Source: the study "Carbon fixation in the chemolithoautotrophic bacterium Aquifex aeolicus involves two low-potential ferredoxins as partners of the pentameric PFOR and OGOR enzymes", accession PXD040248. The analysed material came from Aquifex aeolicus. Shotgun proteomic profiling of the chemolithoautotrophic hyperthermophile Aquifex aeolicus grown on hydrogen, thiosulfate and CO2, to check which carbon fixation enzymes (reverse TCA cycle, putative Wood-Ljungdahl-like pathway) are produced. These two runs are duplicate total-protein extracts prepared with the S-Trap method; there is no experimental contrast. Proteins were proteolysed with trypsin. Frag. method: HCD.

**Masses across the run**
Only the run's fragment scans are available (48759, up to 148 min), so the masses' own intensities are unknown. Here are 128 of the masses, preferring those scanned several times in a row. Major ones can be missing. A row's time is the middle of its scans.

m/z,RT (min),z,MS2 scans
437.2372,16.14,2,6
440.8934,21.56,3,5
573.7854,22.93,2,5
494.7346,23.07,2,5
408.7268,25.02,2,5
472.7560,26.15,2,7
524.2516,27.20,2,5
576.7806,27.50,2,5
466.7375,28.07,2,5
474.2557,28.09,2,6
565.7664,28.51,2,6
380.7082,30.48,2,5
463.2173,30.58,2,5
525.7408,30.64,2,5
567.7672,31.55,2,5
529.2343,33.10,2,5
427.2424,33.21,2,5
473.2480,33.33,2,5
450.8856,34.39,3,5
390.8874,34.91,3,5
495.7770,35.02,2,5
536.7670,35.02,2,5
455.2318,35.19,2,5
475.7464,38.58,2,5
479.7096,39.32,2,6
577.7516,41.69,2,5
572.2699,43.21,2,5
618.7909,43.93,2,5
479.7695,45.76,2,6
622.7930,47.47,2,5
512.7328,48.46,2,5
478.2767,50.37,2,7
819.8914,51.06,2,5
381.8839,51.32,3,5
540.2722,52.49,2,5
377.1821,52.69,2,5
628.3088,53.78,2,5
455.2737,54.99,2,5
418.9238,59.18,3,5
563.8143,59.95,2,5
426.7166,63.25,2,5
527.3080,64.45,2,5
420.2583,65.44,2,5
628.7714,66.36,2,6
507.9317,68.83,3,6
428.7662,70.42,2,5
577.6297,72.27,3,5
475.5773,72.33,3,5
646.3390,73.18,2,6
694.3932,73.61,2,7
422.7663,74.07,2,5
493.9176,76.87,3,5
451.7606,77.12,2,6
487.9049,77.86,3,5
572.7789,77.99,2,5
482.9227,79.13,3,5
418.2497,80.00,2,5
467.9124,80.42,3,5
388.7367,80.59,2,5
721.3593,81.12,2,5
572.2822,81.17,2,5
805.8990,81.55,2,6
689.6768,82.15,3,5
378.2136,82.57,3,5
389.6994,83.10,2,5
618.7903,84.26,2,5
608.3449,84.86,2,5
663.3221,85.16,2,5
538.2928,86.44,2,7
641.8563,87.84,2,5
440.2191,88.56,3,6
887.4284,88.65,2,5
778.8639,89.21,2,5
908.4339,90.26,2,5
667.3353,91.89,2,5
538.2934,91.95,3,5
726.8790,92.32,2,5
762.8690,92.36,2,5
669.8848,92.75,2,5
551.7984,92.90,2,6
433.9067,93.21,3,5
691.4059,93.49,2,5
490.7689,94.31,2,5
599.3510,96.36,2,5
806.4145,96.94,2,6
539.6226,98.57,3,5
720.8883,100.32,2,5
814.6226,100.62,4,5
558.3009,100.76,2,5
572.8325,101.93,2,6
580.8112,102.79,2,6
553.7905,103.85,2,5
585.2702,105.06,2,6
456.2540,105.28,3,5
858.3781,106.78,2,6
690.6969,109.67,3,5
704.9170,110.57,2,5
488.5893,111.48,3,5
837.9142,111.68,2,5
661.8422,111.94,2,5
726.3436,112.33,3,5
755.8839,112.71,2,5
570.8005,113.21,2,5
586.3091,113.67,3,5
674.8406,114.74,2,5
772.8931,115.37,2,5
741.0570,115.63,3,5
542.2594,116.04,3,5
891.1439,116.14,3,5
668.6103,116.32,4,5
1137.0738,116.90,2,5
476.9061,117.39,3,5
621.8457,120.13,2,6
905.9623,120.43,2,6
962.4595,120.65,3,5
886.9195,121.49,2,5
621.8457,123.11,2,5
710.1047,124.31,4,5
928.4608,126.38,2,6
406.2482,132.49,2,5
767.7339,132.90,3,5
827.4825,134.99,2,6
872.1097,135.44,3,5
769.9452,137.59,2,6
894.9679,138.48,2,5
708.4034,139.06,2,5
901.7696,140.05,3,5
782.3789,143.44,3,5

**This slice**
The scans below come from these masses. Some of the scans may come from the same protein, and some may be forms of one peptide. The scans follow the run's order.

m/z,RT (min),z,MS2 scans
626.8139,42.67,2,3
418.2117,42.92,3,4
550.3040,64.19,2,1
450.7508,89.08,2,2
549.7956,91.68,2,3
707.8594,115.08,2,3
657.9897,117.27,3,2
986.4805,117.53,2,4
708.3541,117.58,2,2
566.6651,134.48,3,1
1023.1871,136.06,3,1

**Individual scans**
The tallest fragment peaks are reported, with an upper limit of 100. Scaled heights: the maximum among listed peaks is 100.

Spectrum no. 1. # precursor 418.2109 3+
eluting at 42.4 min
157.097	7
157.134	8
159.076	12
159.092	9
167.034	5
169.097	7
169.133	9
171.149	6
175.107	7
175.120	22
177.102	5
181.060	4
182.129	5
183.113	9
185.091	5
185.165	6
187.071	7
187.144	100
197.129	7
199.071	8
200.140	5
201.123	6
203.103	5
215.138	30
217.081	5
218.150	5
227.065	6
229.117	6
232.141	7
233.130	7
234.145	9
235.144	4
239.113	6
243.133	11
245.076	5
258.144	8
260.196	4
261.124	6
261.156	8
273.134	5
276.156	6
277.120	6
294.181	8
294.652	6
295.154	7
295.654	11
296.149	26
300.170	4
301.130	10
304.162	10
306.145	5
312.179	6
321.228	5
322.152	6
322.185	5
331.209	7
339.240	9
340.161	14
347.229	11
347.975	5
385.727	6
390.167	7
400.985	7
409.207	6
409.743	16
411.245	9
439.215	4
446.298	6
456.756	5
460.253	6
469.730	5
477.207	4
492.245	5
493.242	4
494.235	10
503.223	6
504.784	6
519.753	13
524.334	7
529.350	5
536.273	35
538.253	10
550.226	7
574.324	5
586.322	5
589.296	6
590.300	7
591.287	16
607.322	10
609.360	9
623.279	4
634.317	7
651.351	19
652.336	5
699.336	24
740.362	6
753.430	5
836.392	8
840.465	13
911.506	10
Peak labels: a2+ 187.144, b2-H2O+ 197.129, b2+ 215.138, y2-H2O+ 258.144, y2+ 276.156, int. TTH-H2O 322.152, int. TTH 340.161, int. PYE 390.167, y3+ 439.215, int. TTHY 503.223, y8++ 519.753, y4+ 536.273, y5+ 699.336, y6+ 836.392
Ranking: {"TITTHYPYEK": "99%"}

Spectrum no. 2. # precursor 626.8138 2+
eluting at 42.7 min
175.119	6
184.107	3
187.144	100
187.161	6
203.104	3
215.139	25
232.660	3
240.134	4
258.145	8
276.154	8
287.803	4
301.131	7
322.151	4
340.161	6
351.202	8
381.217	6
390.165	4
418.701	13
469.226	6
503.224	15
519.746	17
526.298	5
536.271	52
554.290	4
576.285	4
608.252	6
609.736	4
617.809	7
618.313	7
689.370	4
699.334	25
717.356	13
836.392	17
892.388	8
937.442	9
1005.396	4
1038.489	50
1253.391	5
Same neutral mass as scan 1, in a different charge state and at about the same time. The peaks in common include that scan's b2+, y2+, y4+, y5+, y6+ and y8++.
Peak labels: a2+ 187.144, int. TT 203.104, b2+ 215.139, y2-H2O+ 258.145, y2+ 276.154, int. HY 301.131, int. TTH-H2O 322.151, int. TTH 340.161, int. PYE 390.165, y6++ 418.701, y7++ 469.226, int. TTHY 503.224, y8++ 519.746, a5+ 526.298, y4+ 536.271, b5+ 554.290, y9++ 576.285, precursor-H2O++ 617.809, precursor-H2O++ iso1 618.313, y5+ 699.334, b6+ 717.356, y6+ 836.392, y7+ 937.442, y8+ 1038.489
Ranking: {"TITTHYPYEK": "99%"}

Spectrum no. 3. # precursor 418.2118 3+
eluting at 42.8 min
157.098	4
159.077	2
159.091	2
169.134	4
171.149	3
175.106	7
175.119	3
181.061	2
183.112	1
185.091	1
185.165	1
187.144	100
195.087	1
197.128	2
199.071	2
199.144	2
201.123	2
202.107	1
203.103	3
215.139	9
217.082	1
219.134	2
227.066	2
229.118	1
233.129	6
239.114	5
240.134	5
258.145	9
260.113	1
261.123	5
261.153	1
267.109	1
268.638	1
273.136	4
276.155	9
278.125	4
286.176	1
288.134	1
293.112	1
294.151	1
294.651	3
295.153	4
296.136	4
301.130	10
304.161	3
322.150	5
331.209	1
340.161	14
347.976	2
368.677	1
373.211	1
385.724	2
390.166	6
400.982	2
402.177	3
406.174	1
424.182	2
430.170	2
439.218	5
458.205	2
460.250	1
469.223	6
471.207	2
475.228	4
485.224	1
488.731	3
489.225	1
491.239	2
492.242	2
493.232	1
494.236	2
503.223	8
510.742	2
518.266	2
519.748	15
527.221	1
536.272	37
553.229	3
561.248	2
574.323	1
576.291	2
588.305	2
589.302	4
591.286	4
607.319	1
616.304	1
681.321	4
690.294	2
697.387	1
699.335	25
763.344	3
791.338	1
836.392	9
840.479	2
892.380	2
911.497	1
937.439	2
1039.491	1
Same neutral mass as scan 2, at another charge and at about the same time. The peaks in common include that scan's y2+, y4+, y5+, y6+, y7+, y7++, y8++ and y9++.
Peak labels: int. TT-CO 175.106, int. TT-H2O 185.091, a2+ 187.144, b2-H2O+ 197.128, int. TT 203.103, b2+ 215.139, int. YP-CO 233.129, int. TH 239.114, y2-H2O+ 258.145, int. YP 261.123, y4++ 268.638, int. HY-CO 273.136, y2+ 276.155, int. YE 293.112, int. HY 301.130, int. TTH-H2O 322.150, int. TTH 340.161, int. PYE 390.166, int. THY 402.177, int. YPY 424.182, y3+ 439.218, y7++ 469.223, int. TTHY 503.223, y8-H2O++ 510.742, y4-H2O+ 518.266, y8++ 519.748, y4+ 536.272, int. YPYE 553.229, int. HYPY 561.248, y9++ 576.291, y5-H2O+ 681.321, y5+ 699.335, y6+ 836.392, y7+ 937.439
Ranking: {"TITTHYPYEK": "99%"}

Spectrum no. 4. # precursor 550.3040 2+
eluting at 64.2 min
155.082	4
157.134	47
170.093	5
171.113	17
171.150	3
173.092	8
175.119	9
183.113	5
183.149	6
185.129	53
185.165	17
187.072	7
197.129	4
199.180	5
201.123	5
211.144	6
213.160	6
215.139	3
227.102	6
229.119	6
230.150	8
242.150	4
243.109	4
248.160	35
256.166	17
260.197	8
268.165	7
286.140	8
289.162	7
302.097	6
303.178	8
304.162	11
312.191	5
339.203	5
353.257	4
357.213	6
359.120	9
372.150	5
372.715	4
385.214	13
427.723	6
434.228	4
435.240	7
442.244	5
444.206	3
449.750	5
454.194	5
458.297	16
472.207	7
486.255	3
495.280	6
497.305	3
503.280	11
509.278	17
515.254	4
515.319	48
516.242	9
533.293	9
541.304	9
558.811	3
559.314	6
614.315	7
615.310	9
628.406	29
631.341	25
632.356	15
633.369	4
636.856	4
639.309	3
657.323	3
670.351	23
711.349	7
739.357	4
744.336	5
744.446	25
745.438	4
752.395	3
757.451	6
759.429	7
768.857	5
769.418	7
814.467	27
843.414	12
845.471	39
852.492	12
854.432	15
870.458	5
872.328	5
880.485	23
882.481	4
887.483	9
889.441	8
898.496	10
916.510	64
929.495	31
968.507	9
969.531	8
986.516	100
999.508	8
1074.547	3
Peak labels: b2+ 171.113, y2-H2O+ 230.150, y2+ 248.160, int. IGP 268.165, b3+ 286.140, int. N(+0.98)GE 302.097, int. PIT 312.191, int. GN(+0.98)GE 359.120, b5-H2O+ 454.194, y4+ 458.297, b5+ 472.207, y5-H2O+ 497.305, y5+ 515.319, precursor-H2O++ 541.304, y6+ 628.406, b8+ 739.357, y7+ 757.451, y8+ 814.467, y9+ 929.495, y10-H2O+ 968.507, y10+ 986.516
Ranking: {"IGN(+0.98)GEIGPITK": "99%"}

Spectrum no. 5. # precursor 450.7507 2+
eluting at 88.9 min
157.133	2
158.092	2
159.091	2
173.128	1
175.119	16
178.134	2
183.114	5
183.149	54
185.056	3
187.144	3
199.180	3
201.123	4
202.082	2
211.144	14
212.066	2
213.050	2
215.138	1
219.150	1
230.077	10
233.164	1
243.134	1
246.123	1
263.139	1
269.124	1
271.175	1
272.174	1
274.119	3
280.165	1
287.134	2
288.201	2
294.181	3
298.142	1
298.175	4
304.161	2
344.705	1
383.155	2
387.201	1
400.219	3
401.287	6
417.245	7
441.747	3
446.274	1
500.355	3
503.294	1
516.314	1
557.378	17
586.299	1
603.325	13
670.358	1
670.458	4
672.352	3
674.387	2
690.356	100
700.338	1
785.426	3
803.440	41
Peak labels: y1-NH3+ 158.092, immonium W 159.091, int. LS-CO 173.128, y1+ 175.119, int. LS-H2O 183.114, a2+ 183.149, int. LS 201.123, b2+ 211.144, int. LE-CO 215.138, int. LE 243.134, int. SW-CO 246.123, int. SW 274.119, b3-H2O+ 280.165, y2-NH3+ 287.134, b3+ 298.175, y2+ 304.161, int. LSW 387.201, y3-NH3+ 400.219, y3+ 417.245, precursor-H2O++ 441.747, y4-NH3+ 586.299, y4+ 603.325, y5-H2O+ 672.352, y5+ 690.356, y6-H2O+ 785.426, y6+ 803.440
Ranking: {"PLSWLER": "99%"}

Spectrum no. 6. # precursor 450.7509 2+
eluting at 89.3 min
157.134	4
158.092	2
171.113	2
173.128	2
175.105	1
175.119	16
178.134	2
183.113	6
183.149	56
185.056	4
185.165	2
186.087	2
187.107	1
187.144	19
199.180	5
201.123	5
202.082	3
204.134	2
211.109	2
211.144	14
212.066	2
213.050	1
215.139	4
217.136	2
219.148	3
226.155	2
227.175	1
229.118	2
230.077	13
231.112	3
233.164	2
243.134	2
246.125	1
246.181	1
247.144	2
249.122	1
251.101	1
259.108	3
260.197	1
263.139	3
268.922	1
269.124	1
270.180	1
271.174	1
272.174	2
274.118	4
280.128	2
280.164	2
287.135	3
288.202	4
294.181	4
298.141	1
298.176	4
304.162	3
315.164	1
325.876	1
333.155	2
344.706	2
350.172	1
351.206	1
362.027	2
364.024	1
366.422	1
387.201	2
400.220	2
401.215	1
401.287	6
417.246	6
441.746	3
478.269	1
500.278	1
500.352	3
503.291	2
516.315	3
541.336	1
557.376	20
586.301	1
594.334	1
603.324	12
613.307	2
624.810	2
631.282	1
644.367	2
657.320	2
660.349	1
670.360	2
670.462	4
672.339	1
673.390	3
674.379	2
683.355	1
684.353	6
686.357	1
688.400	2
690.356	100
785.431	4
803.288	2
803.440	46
Same precursor as scan 5 and at about the same time. The peaks in common include scan 5's b2+, b3+, y1+, y2+, y3+, y4+, y5+ and y6+.
Peak labels: y1-NH3+ 158.092, int. LS-CO 173.128, y1+ 175.119, int. LS-H2O 183.113, a2+ 183.149, int. LS 201.123, b2+ 211.144, int. LE-CO 215.139, int. LE 243.134, int. SW-CO 246.125, a3+ 270.180, int. SW 274.118, b3-H2O+ 280.164, y2-NH3+ 287.135, b3+ 298.176, y2+ 304.162, int. LSW 387.201, y3-NH3+ 400.220, y3+ 417.246, precursor-H2O++ 441.746, y4-NH3+ 586.301, y4+ 603.324, y5+ 690.356, y6-H2O+ 785.431, y6+ 803.440
Ranking: {"PLSWLER": "99%"}

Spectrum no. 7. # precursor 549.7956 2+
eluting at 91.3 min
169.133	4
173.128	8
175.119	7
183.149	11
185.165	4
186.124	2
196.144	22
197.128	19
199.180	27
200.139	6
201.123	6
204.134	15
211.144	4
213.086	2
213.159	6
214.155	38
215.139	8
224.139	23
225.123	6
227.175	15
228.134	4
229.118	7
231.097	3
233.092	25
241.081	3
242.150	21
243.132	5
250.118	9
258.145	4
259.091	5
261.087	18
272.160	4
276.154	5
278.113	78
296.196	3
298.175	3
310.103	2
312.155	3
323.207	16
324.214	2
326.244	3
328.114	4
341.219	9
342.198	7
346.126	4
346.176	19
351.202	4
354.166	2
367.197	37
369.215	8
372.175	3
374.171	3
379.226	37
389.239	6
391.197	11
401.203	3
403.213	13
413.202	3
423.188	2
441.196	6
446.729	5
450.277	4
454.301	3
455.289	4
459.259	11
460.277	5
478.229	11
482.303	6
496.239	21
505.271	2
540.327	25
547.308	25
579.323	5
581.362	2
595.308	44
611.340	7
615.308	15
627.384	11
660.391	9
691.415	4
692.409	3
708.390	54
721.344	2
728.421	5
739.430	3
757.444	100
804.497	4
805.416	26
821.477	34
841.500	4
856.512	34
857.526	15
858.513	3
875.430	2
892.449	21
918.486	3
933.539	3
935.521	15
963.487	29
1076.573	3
Peak labels: y2-H2O+ 186.124, y2+ 204.134, a2+ 250.118, b2-NH3+ 261.087, b2+ 278.113, int. ILV 326.244, y3+ 367.197, b3-NH3+ 374.171, b3+ 391.197, int. ILVE 455.289, y8-H2O++ 459.259, y4-H2O+ 478.229, y4+ 496.239, y5+ 595.308, y6+ 708.390, y7+ 821.477, y8-NH3+ 918.486, y8+ 935.521
Ranking: {"YNILVEYGK": "99%"}
Likely interfering peptide: QIVPISALEK/2 at m/z 549.33, with b2+ 242.150, y2+ 276.154, b3+ 341.219, y3+ 389.239, y4+ 460.277, y5+ 547.308, y6+ 660.391, y7+ 757.444, y8+ 856.512

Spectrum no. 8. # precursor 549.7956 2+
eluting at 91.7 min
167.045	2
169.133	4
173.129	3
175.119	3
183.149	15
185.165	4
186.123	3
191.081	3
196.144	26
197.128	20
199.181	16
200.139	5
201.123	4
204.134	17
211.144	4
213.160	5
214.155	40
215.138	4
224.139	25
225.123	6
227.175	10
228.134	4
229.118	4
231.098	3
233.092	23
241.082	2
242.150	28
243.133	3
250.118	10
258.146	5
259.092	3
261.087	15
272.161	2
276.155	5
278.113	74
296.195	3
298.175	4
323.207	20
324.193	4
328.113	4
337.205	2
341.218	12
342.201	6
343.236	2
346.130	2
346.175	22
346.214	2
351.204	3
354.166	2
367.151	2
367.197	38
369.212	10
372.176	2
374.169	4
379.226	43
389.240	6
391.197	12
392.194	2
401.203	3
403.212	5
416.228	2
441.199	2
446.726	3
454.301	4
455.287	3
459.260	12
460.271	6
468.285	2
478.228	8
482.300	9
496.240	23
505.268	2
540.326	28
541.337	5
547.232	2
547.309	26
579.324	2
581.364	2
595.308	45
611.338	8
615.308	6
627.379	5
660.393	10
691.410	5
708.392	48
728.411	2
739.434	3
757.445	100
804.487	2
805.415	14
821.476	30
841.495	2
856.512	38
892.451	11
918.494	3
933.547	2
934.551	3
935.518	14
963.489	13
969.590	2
The same precursor as scan 7 and at about the same time. Shared peaks include scan 7's b3+, y2+, y3+, y4+, y5+, y6+, y7+ and y8+.
Peak labels: y2-H2O+ 186.123, y2+ 204.134, a2+ 250.118, b2-NH3+ 261.087, b2+ 278.113, int. LVE-H2O 324.193, int. LVE 342.201, y3+ 367.197, b3-NH3+ 374.169, b3+ 391.197, int. ILVE 455.287, y8-H2O++ 459.260, y4-H2O+ 478.228, y4+ 496.240, int. LVEY 505.268, y5+ 595.308, y6+ 708.392, y7+ 821.476, y8-NH3+ 918.494, y8+ 935.518
Ranking: {"YNILVEYGK": "99%"}
Likely interfering peptide: QIVPISALEK/2 at m/z 549.33, with b2+ 242.150, y2+ 276.155, b3+ 341.218, y3+ 389.240, y5+ 547.309, y6+ 660.393, y7+ 757.445, y8+ 856.512, y9+ 969.590

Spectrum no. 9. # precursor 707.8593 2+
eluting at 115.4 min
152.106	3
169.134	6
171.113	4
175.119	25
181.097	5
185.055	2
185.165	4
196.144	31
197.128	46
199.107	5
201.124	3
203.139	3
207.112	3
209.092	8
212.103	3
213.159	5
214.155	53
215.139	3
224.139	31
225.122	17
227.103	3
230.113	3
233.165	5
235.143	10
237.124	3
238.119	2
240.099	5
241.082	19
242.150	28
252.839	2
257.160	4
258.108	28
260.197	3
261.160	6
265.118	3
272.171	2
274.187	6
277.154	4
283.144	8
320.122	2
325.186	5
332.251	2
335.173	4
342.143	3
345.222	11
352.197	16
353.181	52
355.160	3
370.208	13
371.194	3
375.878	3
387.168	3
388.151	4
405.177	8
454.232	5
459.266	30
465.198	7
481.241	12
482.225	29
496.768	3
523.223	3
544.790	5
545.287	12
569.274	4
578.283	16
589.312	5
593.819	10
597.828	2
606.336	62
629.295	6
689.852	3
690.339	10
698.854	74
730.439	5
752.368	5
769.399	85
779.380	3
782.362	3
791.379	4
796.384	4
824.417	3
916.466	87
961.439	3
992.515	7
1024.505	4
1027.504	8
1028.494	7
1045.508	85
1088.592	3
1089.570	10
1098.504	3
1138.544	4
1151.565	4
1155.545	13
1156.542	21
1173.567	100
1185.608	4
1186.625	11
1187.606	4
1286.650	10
Peak labels: int. AV 171.113, y1+ 175.119, a2+ 214.155, b2-H2O+ 224.139, b2-NH3+ 225.122, int. QE-CO 230.113, int. QE-H2O 240.099, b2+ 242.150, y2-NH3+ 257.160, int. QE 258.108, y2+ 274.187, y3+ 345.222, b3-H2O+ 352.197, b3-NH3+ 353.181, b3+ 370.208, int. LQE 371.194, int. QEF-H2O 387.168, int. QEF 405.177, y4+ 459.266, b4-H2O+ 481.241, b4-NH3+ 482.225, y9-H2O++ 578.283, y5-NH3+ 589.312, y5+ 606.336, b5-NH3+ 629.295, precursor-H2O++ 698.854, y6-NH3+ 752.368, y6+ 769.399, y7+ 916.466, y8-H2O+ 1027.504, y8+ 1045.508, y9-NH3+ 1156.542, y9+ 1173.567, y10+ 1286.650
Ranking: {"QLQEFYFNAVR": "99%"}

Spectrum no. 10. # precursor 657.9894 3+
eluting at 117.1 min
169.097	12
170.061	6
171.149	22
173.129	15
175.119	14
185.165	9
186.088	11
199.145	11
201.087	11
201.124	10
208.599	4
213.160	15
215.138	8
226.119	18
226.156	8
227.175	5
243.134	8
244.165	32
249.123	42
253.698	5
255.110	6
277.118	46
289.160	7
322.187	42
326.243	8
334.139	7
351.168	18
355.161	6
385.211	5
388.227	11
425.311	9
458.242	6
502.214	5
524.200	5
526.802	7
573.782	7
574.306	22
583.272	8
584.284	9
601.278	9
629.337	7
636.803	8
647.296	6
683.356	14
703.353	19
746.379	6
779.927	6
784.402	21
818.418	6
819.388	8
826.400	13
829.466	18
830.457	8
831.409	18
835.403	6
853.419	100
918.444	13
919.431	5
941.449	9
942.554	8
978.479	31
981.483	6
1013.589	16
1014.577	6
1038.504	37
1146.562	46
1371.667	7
Peak labels: a2+ 171.149, y1+ 175.119, b2+ 199.145, y2+ 289.160, int. EPQ 355.161, y3+ 388.227, y9++ 573.782, y4+ 574.306, b6-H2O+ 583.272, b6+ 601.278, y5+ 703.353, b8+ 826.400, y6+ 831.409, y7+ 978.479, y9+ 1146.562, y11+ 1371.667
Ranking: {"VVDGTEPQPAFQEWVNR": "99%"}

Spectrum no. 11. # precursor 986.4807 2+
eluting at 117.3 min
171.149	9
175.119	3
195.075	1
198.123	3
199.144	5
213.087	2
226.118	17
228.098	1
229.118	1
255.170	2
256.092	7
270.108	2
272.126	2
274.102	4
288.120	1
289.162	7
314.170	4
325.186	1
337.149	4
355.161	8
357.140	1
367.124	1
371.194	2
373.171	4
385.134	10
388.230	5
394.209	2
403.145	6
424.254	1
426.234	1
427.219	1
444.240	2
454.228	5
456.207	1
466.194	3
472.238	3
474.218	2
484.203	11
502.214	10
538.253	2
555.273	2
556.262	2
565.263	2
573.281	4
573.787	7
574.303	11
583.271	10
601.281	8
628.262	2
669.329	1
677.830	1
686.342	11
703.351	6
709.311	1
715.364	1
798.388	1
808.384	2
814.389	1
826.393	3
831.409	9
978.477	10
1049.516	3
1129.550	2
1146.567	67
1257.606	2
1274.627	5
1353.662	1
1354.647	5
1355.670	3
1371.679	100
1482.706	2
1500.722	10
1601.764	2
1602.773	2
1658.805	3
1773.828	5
Same neutral mass as scan 10, in a different charge state and at about the same time. The peaks in common include scan 10's y2+, y3+, y5+, y6+, y7+, y9+, y9++ and y11+.
Peak labels: a2+ 171.149, y1+ 175.119, int. PQ-CO 198.123, b2+ 199.144, int. PQ 226.118, int. DGT-H2O 256.092, int. GTE-H2O 270.108, int. VDG 272.126, int. DGT 274.102, int. GTE 288.120, y2+ 289.162, b3+ 314.170, int. EPQ-H2O 337.149, int. EPQ 355.161, b4+ 371.194, int. VDGT 373.171, y3+ 388.230, int. PQPA 394.209, int. DGTE 403.145, b5-H2O+ 454.228, int. TEPQ 456.207, b5+ 472.238, y9++ 573.787, b6-H2O+ 583.271, b6+ 601.281, y11-NH3++ 677.830, y11++ 686.342, y5+ 703.351, b8-H2O+ 808.384, y6-NH3+ 814.389, b8+ 826.393, y6+ 831.409, y7+ 978.477, y8+ 1049.516, y9-NH3+ 1129.550, y9+ 1146.567, y10-NH3+ 1257.606, y10+ 1274.627, y11-H2O+ 1353.662, y11-NH3+ 1354.647, y11+ 1371.679, y12-H2O+ 1482.706, y12+ 1500.722, y13+ 1601.764, y13+ iso1 1602.773, y14+ 1658.805, y15+ 1773.828
Ranking: {"VVDGTEPQPAFQEWVNR": "99%"}

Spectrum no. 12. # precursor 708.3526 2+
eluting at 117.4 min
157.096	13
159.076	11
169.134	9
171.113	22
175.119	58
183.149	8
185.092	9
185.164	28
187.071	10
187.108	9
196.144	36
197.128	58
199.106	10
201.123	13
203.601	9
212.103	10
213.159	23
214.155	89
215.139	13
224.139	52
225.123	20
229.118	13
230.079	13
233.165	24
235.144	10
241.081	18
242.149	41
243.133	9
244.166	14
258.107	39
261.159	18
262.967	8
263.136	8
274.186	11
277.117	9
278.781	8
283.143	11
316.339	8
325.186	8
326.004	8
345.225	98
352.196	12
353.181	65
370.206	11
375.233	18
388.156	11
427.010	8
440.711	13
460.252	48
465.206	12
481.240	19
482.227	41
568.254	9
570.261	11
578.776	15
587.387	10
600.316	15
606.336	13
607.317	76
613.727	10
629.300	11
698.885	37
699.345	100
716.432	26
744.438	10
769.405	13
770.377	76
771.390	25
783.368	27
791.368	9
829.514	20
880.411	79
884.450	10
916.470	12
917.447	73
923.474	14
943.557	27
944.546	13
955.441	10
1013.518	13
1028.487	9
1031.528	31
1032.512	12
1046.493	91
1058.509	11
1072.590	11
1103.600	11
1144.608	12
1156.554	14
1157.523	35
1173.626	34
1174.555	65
Against scan 9, the neutral mass is about 0.99 Da heavier. The peaks in common include that scan's b2+, b3+, y1+, y2+ and y3+. Moved by the same mass: that scan's y4+ to 460.252, y5+ to 607.317, y6+ to 770.377, y7+ to 917.447, y8+ to 1046.493.
Peak labels: int. N(+0.98)A-CO 159.076, int. AV 171.113, y1+ 175.119, int. N(+0.98)A 187.071, a2+ 214.155, b2-H2O+ 224.139, b2-NH3+ 225.123, b2+ 242.149, int. QE 258.107, y2+ 274.186, int. EF 277.117, y3+ 345.225, b3-H2O+ 352.196, b3-NH3+ 353.181, b3+ 370.206, y4+ 460.252, b4-H2O+ 481.240, b4-NH3+ 482.227, y9-H2O++ 578.776, y5+ 607.317, b5-NH3+ 629.300, precursor-H2O++ 699.345, y6+ 770.377, b6-H2O+ 791.368, y7+ 917.447, y8-H2O+ 1028.487, y8+ 1046.493, y9-H2O+ 1156.554, y9-NH3+ 1157.523, y9+ 1174.555
Ranking: {"QLQEFYFN(+0.98)AVR": "99%"}

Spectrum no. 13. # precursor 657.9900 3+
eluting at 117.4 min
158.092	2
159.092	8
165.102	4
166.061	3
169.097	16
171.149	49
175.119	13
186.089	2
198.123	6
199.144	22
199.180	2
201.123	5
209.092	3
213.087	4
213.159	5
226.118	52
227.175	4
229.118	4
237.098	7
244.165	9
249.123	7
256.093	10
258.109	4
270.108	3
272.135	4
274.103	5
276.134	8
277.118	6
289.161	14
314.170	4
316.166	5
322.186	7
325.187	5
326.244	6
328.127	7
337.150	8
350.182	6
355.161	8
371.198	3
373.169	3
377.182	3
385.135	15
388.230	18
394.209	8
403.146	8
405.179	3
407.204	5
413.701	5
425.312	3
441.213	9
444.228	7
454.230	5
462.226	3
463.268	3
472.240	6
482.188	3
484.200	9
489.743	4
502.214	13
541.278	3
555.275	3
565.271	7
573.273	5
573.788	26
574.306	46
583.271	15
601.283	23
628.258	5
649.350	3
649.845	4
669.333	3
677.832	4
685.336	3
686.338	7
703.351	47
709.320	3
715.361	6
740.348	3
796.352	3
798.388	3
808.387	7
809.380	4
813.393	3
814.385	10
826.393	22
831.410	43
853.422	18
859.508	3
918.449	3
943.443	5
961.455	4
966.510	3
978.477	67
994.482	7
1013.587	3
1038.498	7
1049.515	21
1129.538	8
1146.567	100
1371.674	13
Same neutral mass as scan 11, at another charge and at about the same time. Shared peaks include scan 11's y5+, y6+, y7+, y8+, y9+, y9++, y11+ and y11++.
Peak labels: y1-NH3+ 158.092, immonium W 159.092, int. PA 169.097, a2+ 171.149, y1+ 175.119, int. PQ-CO 198.123, b2+ 199.144, int. PQ 226.118, int. DGT-H2O 256.093, int. QE 258.109, y2-NH3+ 272.135, int. DGT 274.103, int. FQ 276.134, y2+ 289.161, b3+ 314.170, int. PAF 316.166, int. EPQ-H2O 337.150, int. EPQ 355.161, int. VDGT 373.169, y3+ 388.230, int. PQPA 394.209, int. DGTE 403.146, int. FQE 405.179, y6-H2O++ 407.204, b5-H2O+ 454.230, b5+ 472.240, y7++ 489.743, int. PQPAF 541.278, y9-NH3++ 565.271, y9++ 573.788, y4+ 574.306, b6-H2O+ 583.271, b6+ 601.283, int. PQPAFQ 669.333, y11-NH3++ 677.832, y5-H2O+ 685.336, y11++ 686.338, y5+ 703.351, b8-H2O+ 808.387, y6-H2O+ 813.393, y6-NH3+ 814.385, b8+ 826.393, y6+ 831.410, y7-NH3+ 961.455, y7+ 978.477, b10+ 994.482, y8+ 1049.515, y9-NH3+ 1129.538, y9+ 1146.567, y11+ 1371.674
Ranking: {"VVDGTEPQPAFQEWVNR": "99%"}

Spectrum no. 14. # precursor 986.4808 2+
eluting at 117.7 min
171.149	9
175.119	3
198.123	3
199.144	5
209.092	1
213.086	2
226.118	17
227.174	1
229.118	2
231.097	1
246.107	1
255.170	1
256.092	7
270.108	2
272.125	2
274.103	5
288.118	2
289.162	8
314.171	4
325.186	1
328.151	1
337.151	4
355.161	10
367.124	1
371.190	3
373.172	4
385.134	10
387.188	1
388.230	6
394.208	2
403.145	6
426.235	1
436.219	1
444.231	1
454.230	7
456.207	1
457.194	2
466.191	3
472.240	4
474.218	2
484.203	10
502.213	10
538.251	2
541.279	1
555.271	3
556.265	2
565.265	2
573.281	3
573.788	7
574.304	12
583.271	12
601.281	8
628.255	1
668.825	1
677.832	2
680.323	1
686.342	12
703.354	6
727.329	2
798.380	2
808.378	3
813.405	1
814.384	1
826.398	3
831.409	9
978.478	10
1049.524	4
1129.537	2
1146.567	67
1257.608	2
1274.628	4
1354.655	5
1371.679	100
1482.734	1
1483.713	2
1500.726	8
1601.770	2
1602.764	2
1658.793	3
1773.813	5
Same precursor as scan 11 and at about the same time. Shared peaks include scan 11's y9++, y10+, y11+, y11++, y12+, y13+, y14+ and y15+.
Peak labels: a2+ 171.149, y1+ 175.119, int. PQ-CO 198.123, b2+ 199.144, int. TE-H2O 213.086, int. PQ 226.118, int. TE 231.097, int. DGT-H2O 256.092, int. GTE-H2O 270.108, int. VDG 272.125, int. DGT 274.103, int. GTE 288.118, y2+ 289.162, b3+ 314.171, int. TEP 328.151, int. EPQ-H2O 337.151, int. EPQ 355.161, b4+ 371.190, int. VDGT 373.172, y3+ 388.230, int. PQPA 394.208, int. DGTE 403.145, b5-H2O+ 454.230, int. TEPQ 456.207, b5+ 472.240, int. PQPAF 541.279, y9++ 573.788, y4+ 574.304, b6-H2O+ 583.271, b6+ 601.281, y11-NH3++ 677.832, b7-H2O+ 680.323, y11++ 686.342, y5+ 703.354, b8-H2O+ 808.378, y6-H2O+ 813.405, y6-NH3+ 814.384, b8+ 826.398, y6+ 831.409, y7+ 978.478, y8+ 1049.524, y9-NH3+ 1129.537, y9+ 1146.567, y10-NH3+ 1257.608, y10+ 1274.628, y11-NH3+ 1354.655, y11+ 1371.679, y12+ 1500.726, y13+ 1601.770, y13+ iso1 1602.764, y14+ 1658.793, y15+ 1773.813
Ranking: {"VVDGTEPQPAFQEWVNR": "99%"}

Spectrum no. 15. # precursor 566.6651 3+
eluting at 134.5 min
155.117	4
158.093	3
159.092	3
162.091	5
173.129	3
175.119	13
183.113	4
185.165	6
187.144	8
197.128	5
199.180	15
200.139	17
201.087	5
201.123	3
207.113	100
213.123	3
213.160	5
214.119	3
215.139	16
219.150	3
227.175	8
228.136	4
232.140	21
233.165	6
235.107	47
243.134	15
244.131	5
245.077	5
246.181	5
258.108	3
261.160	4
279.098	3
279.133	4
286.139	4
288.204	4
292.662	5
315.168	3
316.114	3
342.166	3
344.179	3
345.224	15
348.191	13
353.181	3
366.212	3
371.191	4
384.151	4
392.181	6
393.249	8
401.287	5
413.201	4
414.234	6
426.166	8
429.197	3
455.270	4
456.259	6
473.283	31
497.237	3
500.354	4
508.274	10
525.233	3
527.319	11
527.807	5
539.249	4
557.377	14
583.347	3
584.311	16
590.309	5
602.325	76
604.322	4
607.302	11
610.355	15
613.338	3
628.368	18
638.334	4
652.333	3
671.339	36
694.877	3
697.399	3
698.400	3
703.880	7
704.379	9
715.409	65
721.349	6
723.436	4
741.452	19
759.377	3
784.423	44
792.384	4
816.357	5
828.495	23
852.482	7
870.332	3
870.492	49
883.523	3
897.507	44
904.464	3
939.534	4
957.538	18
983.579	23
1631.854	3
Peak labels: y1-NH3+ 158.093, y1+ 175.119, int. VL-CO 185.165, int. LT-CO 187.144, int. LT-H2O 197.128, int. IL-CO 199.180, int. VL 213.160, int. LT 215.139, int. IL 227.175, y2+ 232.140, int. LE 243.134, b2+ 244.131, int. EQ 258.108, int. DAV 286.139, y5-H2O++ 292.662, b3+ 315.168, int. TLE 344.179, y3+ 345.224, int. LEQ-H2O 353.181, int. LEQ 371.191, b4+ 414.234, y4-H2O+ 455.270, y4-NH3+ 456.259, y4+ 473.283, b5+ 527.319, y5-H2O+ 584.311, y5+ 602.325, b6-H2O+ 610.355, b6+ 628.368, y6-H2O+ 697.399, y6+ 715.409, b7-H2O+ 723.436, b7+ 741.452, y7+ 828.495, b8-H2O+ 852.482, b8+ 870.492, y8-H2O+ 939.534, y8+ 957.538, b9+ 983.579
Ranking: {"KDAVLTLEILEQIGR": "99%"}

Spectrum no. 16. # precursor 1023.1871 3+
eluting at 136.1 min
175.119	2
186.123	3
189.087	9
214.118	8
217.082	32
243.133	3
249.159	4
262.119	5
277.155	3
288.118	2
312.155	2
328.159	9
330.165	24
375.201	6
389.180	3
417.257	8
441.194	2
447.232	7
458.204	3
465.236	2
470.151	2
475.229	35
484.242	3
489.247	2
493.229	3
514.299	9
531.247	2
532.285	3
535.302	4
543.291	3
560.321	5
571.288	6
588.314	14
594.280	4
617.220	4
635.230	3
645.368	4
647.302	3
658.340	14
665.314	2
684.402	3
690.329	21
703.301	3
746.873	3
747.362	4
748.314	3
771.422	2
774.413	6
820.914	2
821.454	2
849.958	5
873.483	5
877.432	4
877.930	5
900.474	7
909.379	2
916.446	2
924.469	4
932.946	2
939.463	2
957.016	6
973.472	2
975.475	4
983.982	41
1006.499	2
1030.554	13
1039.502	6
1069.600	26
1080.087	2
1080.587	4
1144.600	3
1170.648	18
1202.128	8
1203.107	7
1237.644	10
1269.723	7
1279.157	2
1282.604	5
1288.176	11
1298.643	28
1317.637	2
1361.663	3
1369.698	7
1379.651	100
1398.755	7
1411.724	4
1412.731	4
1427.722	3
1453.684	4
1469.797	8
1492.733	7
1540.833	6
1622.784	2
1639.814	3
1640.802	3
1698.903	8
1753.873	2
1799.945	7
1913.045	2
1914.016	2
Peak labels: a2+ 189.087, b2+ 217.082, int. TAD 288.118, b3-H2O+ 312.155, b3+ 330.165, y3+ 417.257, a4+ 465.236, b4+ 493.229, y4+ 532.285, y9++ 535.302, b5+ 594.280, y5+ 645.368, b6-H2O+ 647.302, b6+ 665.314, y6+ 774.413, y15++ 821.454, y16++ 849.958, y7+ 873.483, y17++ 900.474, b8+ 909.379, y18++ 957.016, y19++ 1030.554, y9+ 1069.600, y20++ 1080.087, y20++ iso1 1080.587, y21++ 1144.600, y10+ 1170.648, y22++ 1202.128, y23++ 1237.644, y11+ 1269.723, y24-H2O++ 1279.157, y24++ 1288.176, y25++ 1369.698, y12+ 1398.755, y13+ 1469.797, y14+ 1540.833, y16+ 1698.903, y17+ 1799.945, y18+ 1913.045
Ranking: {"SELYTADEVFLTGTAAEVTPVVEIDNRK": "99%"}

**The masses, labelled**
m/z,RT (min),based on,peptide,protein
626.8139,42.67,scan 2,TITTHYPYEK,nuoI2
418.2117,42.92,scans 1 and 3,TITTHYPYEK,nuoI2
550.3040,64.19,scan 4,IGN(+0.98)GEIGPITK,ilvE
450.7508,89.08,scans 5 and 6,PLSWLER,nuoI2
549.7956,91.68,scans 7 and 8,YNILVEYGK,nuoI2
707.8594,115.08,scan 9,QLQEFYFNAVR,ilvE
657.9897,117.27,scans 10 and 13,VVDGTEPQPAFQEWVNR,nuoI2
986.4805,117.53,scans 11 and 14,VVDGTEPQPAFQEWVNR,nuoI2
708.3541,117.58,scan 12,QLQEFYFN(+0.98)AVR,ilvE
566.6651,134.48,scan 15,KDAVLTLEILEQIGR,nuoI2
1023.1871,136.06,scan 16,SELYTADEVFLTGTAAEVTPVVEIDNRK,ilvE

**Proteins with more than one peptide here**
- Scans 1, 2, 3, 5, 6, 7, 8, 10, 11, 13, 14 and 15: 5 peptides of NADH-quinone oxidoreductase subunit I 2 (nuoI2, O67386). These scans cover residues 9-15, 36-45, 60-85 and 157-171 of its 208 residues.
- Scans 4, 9, 12 and 16: 3 peptides of Probable branched-chain-amino-acid aminotransferase (ilvE, O67733). These scans cover residues 246-295 of its 311 residues.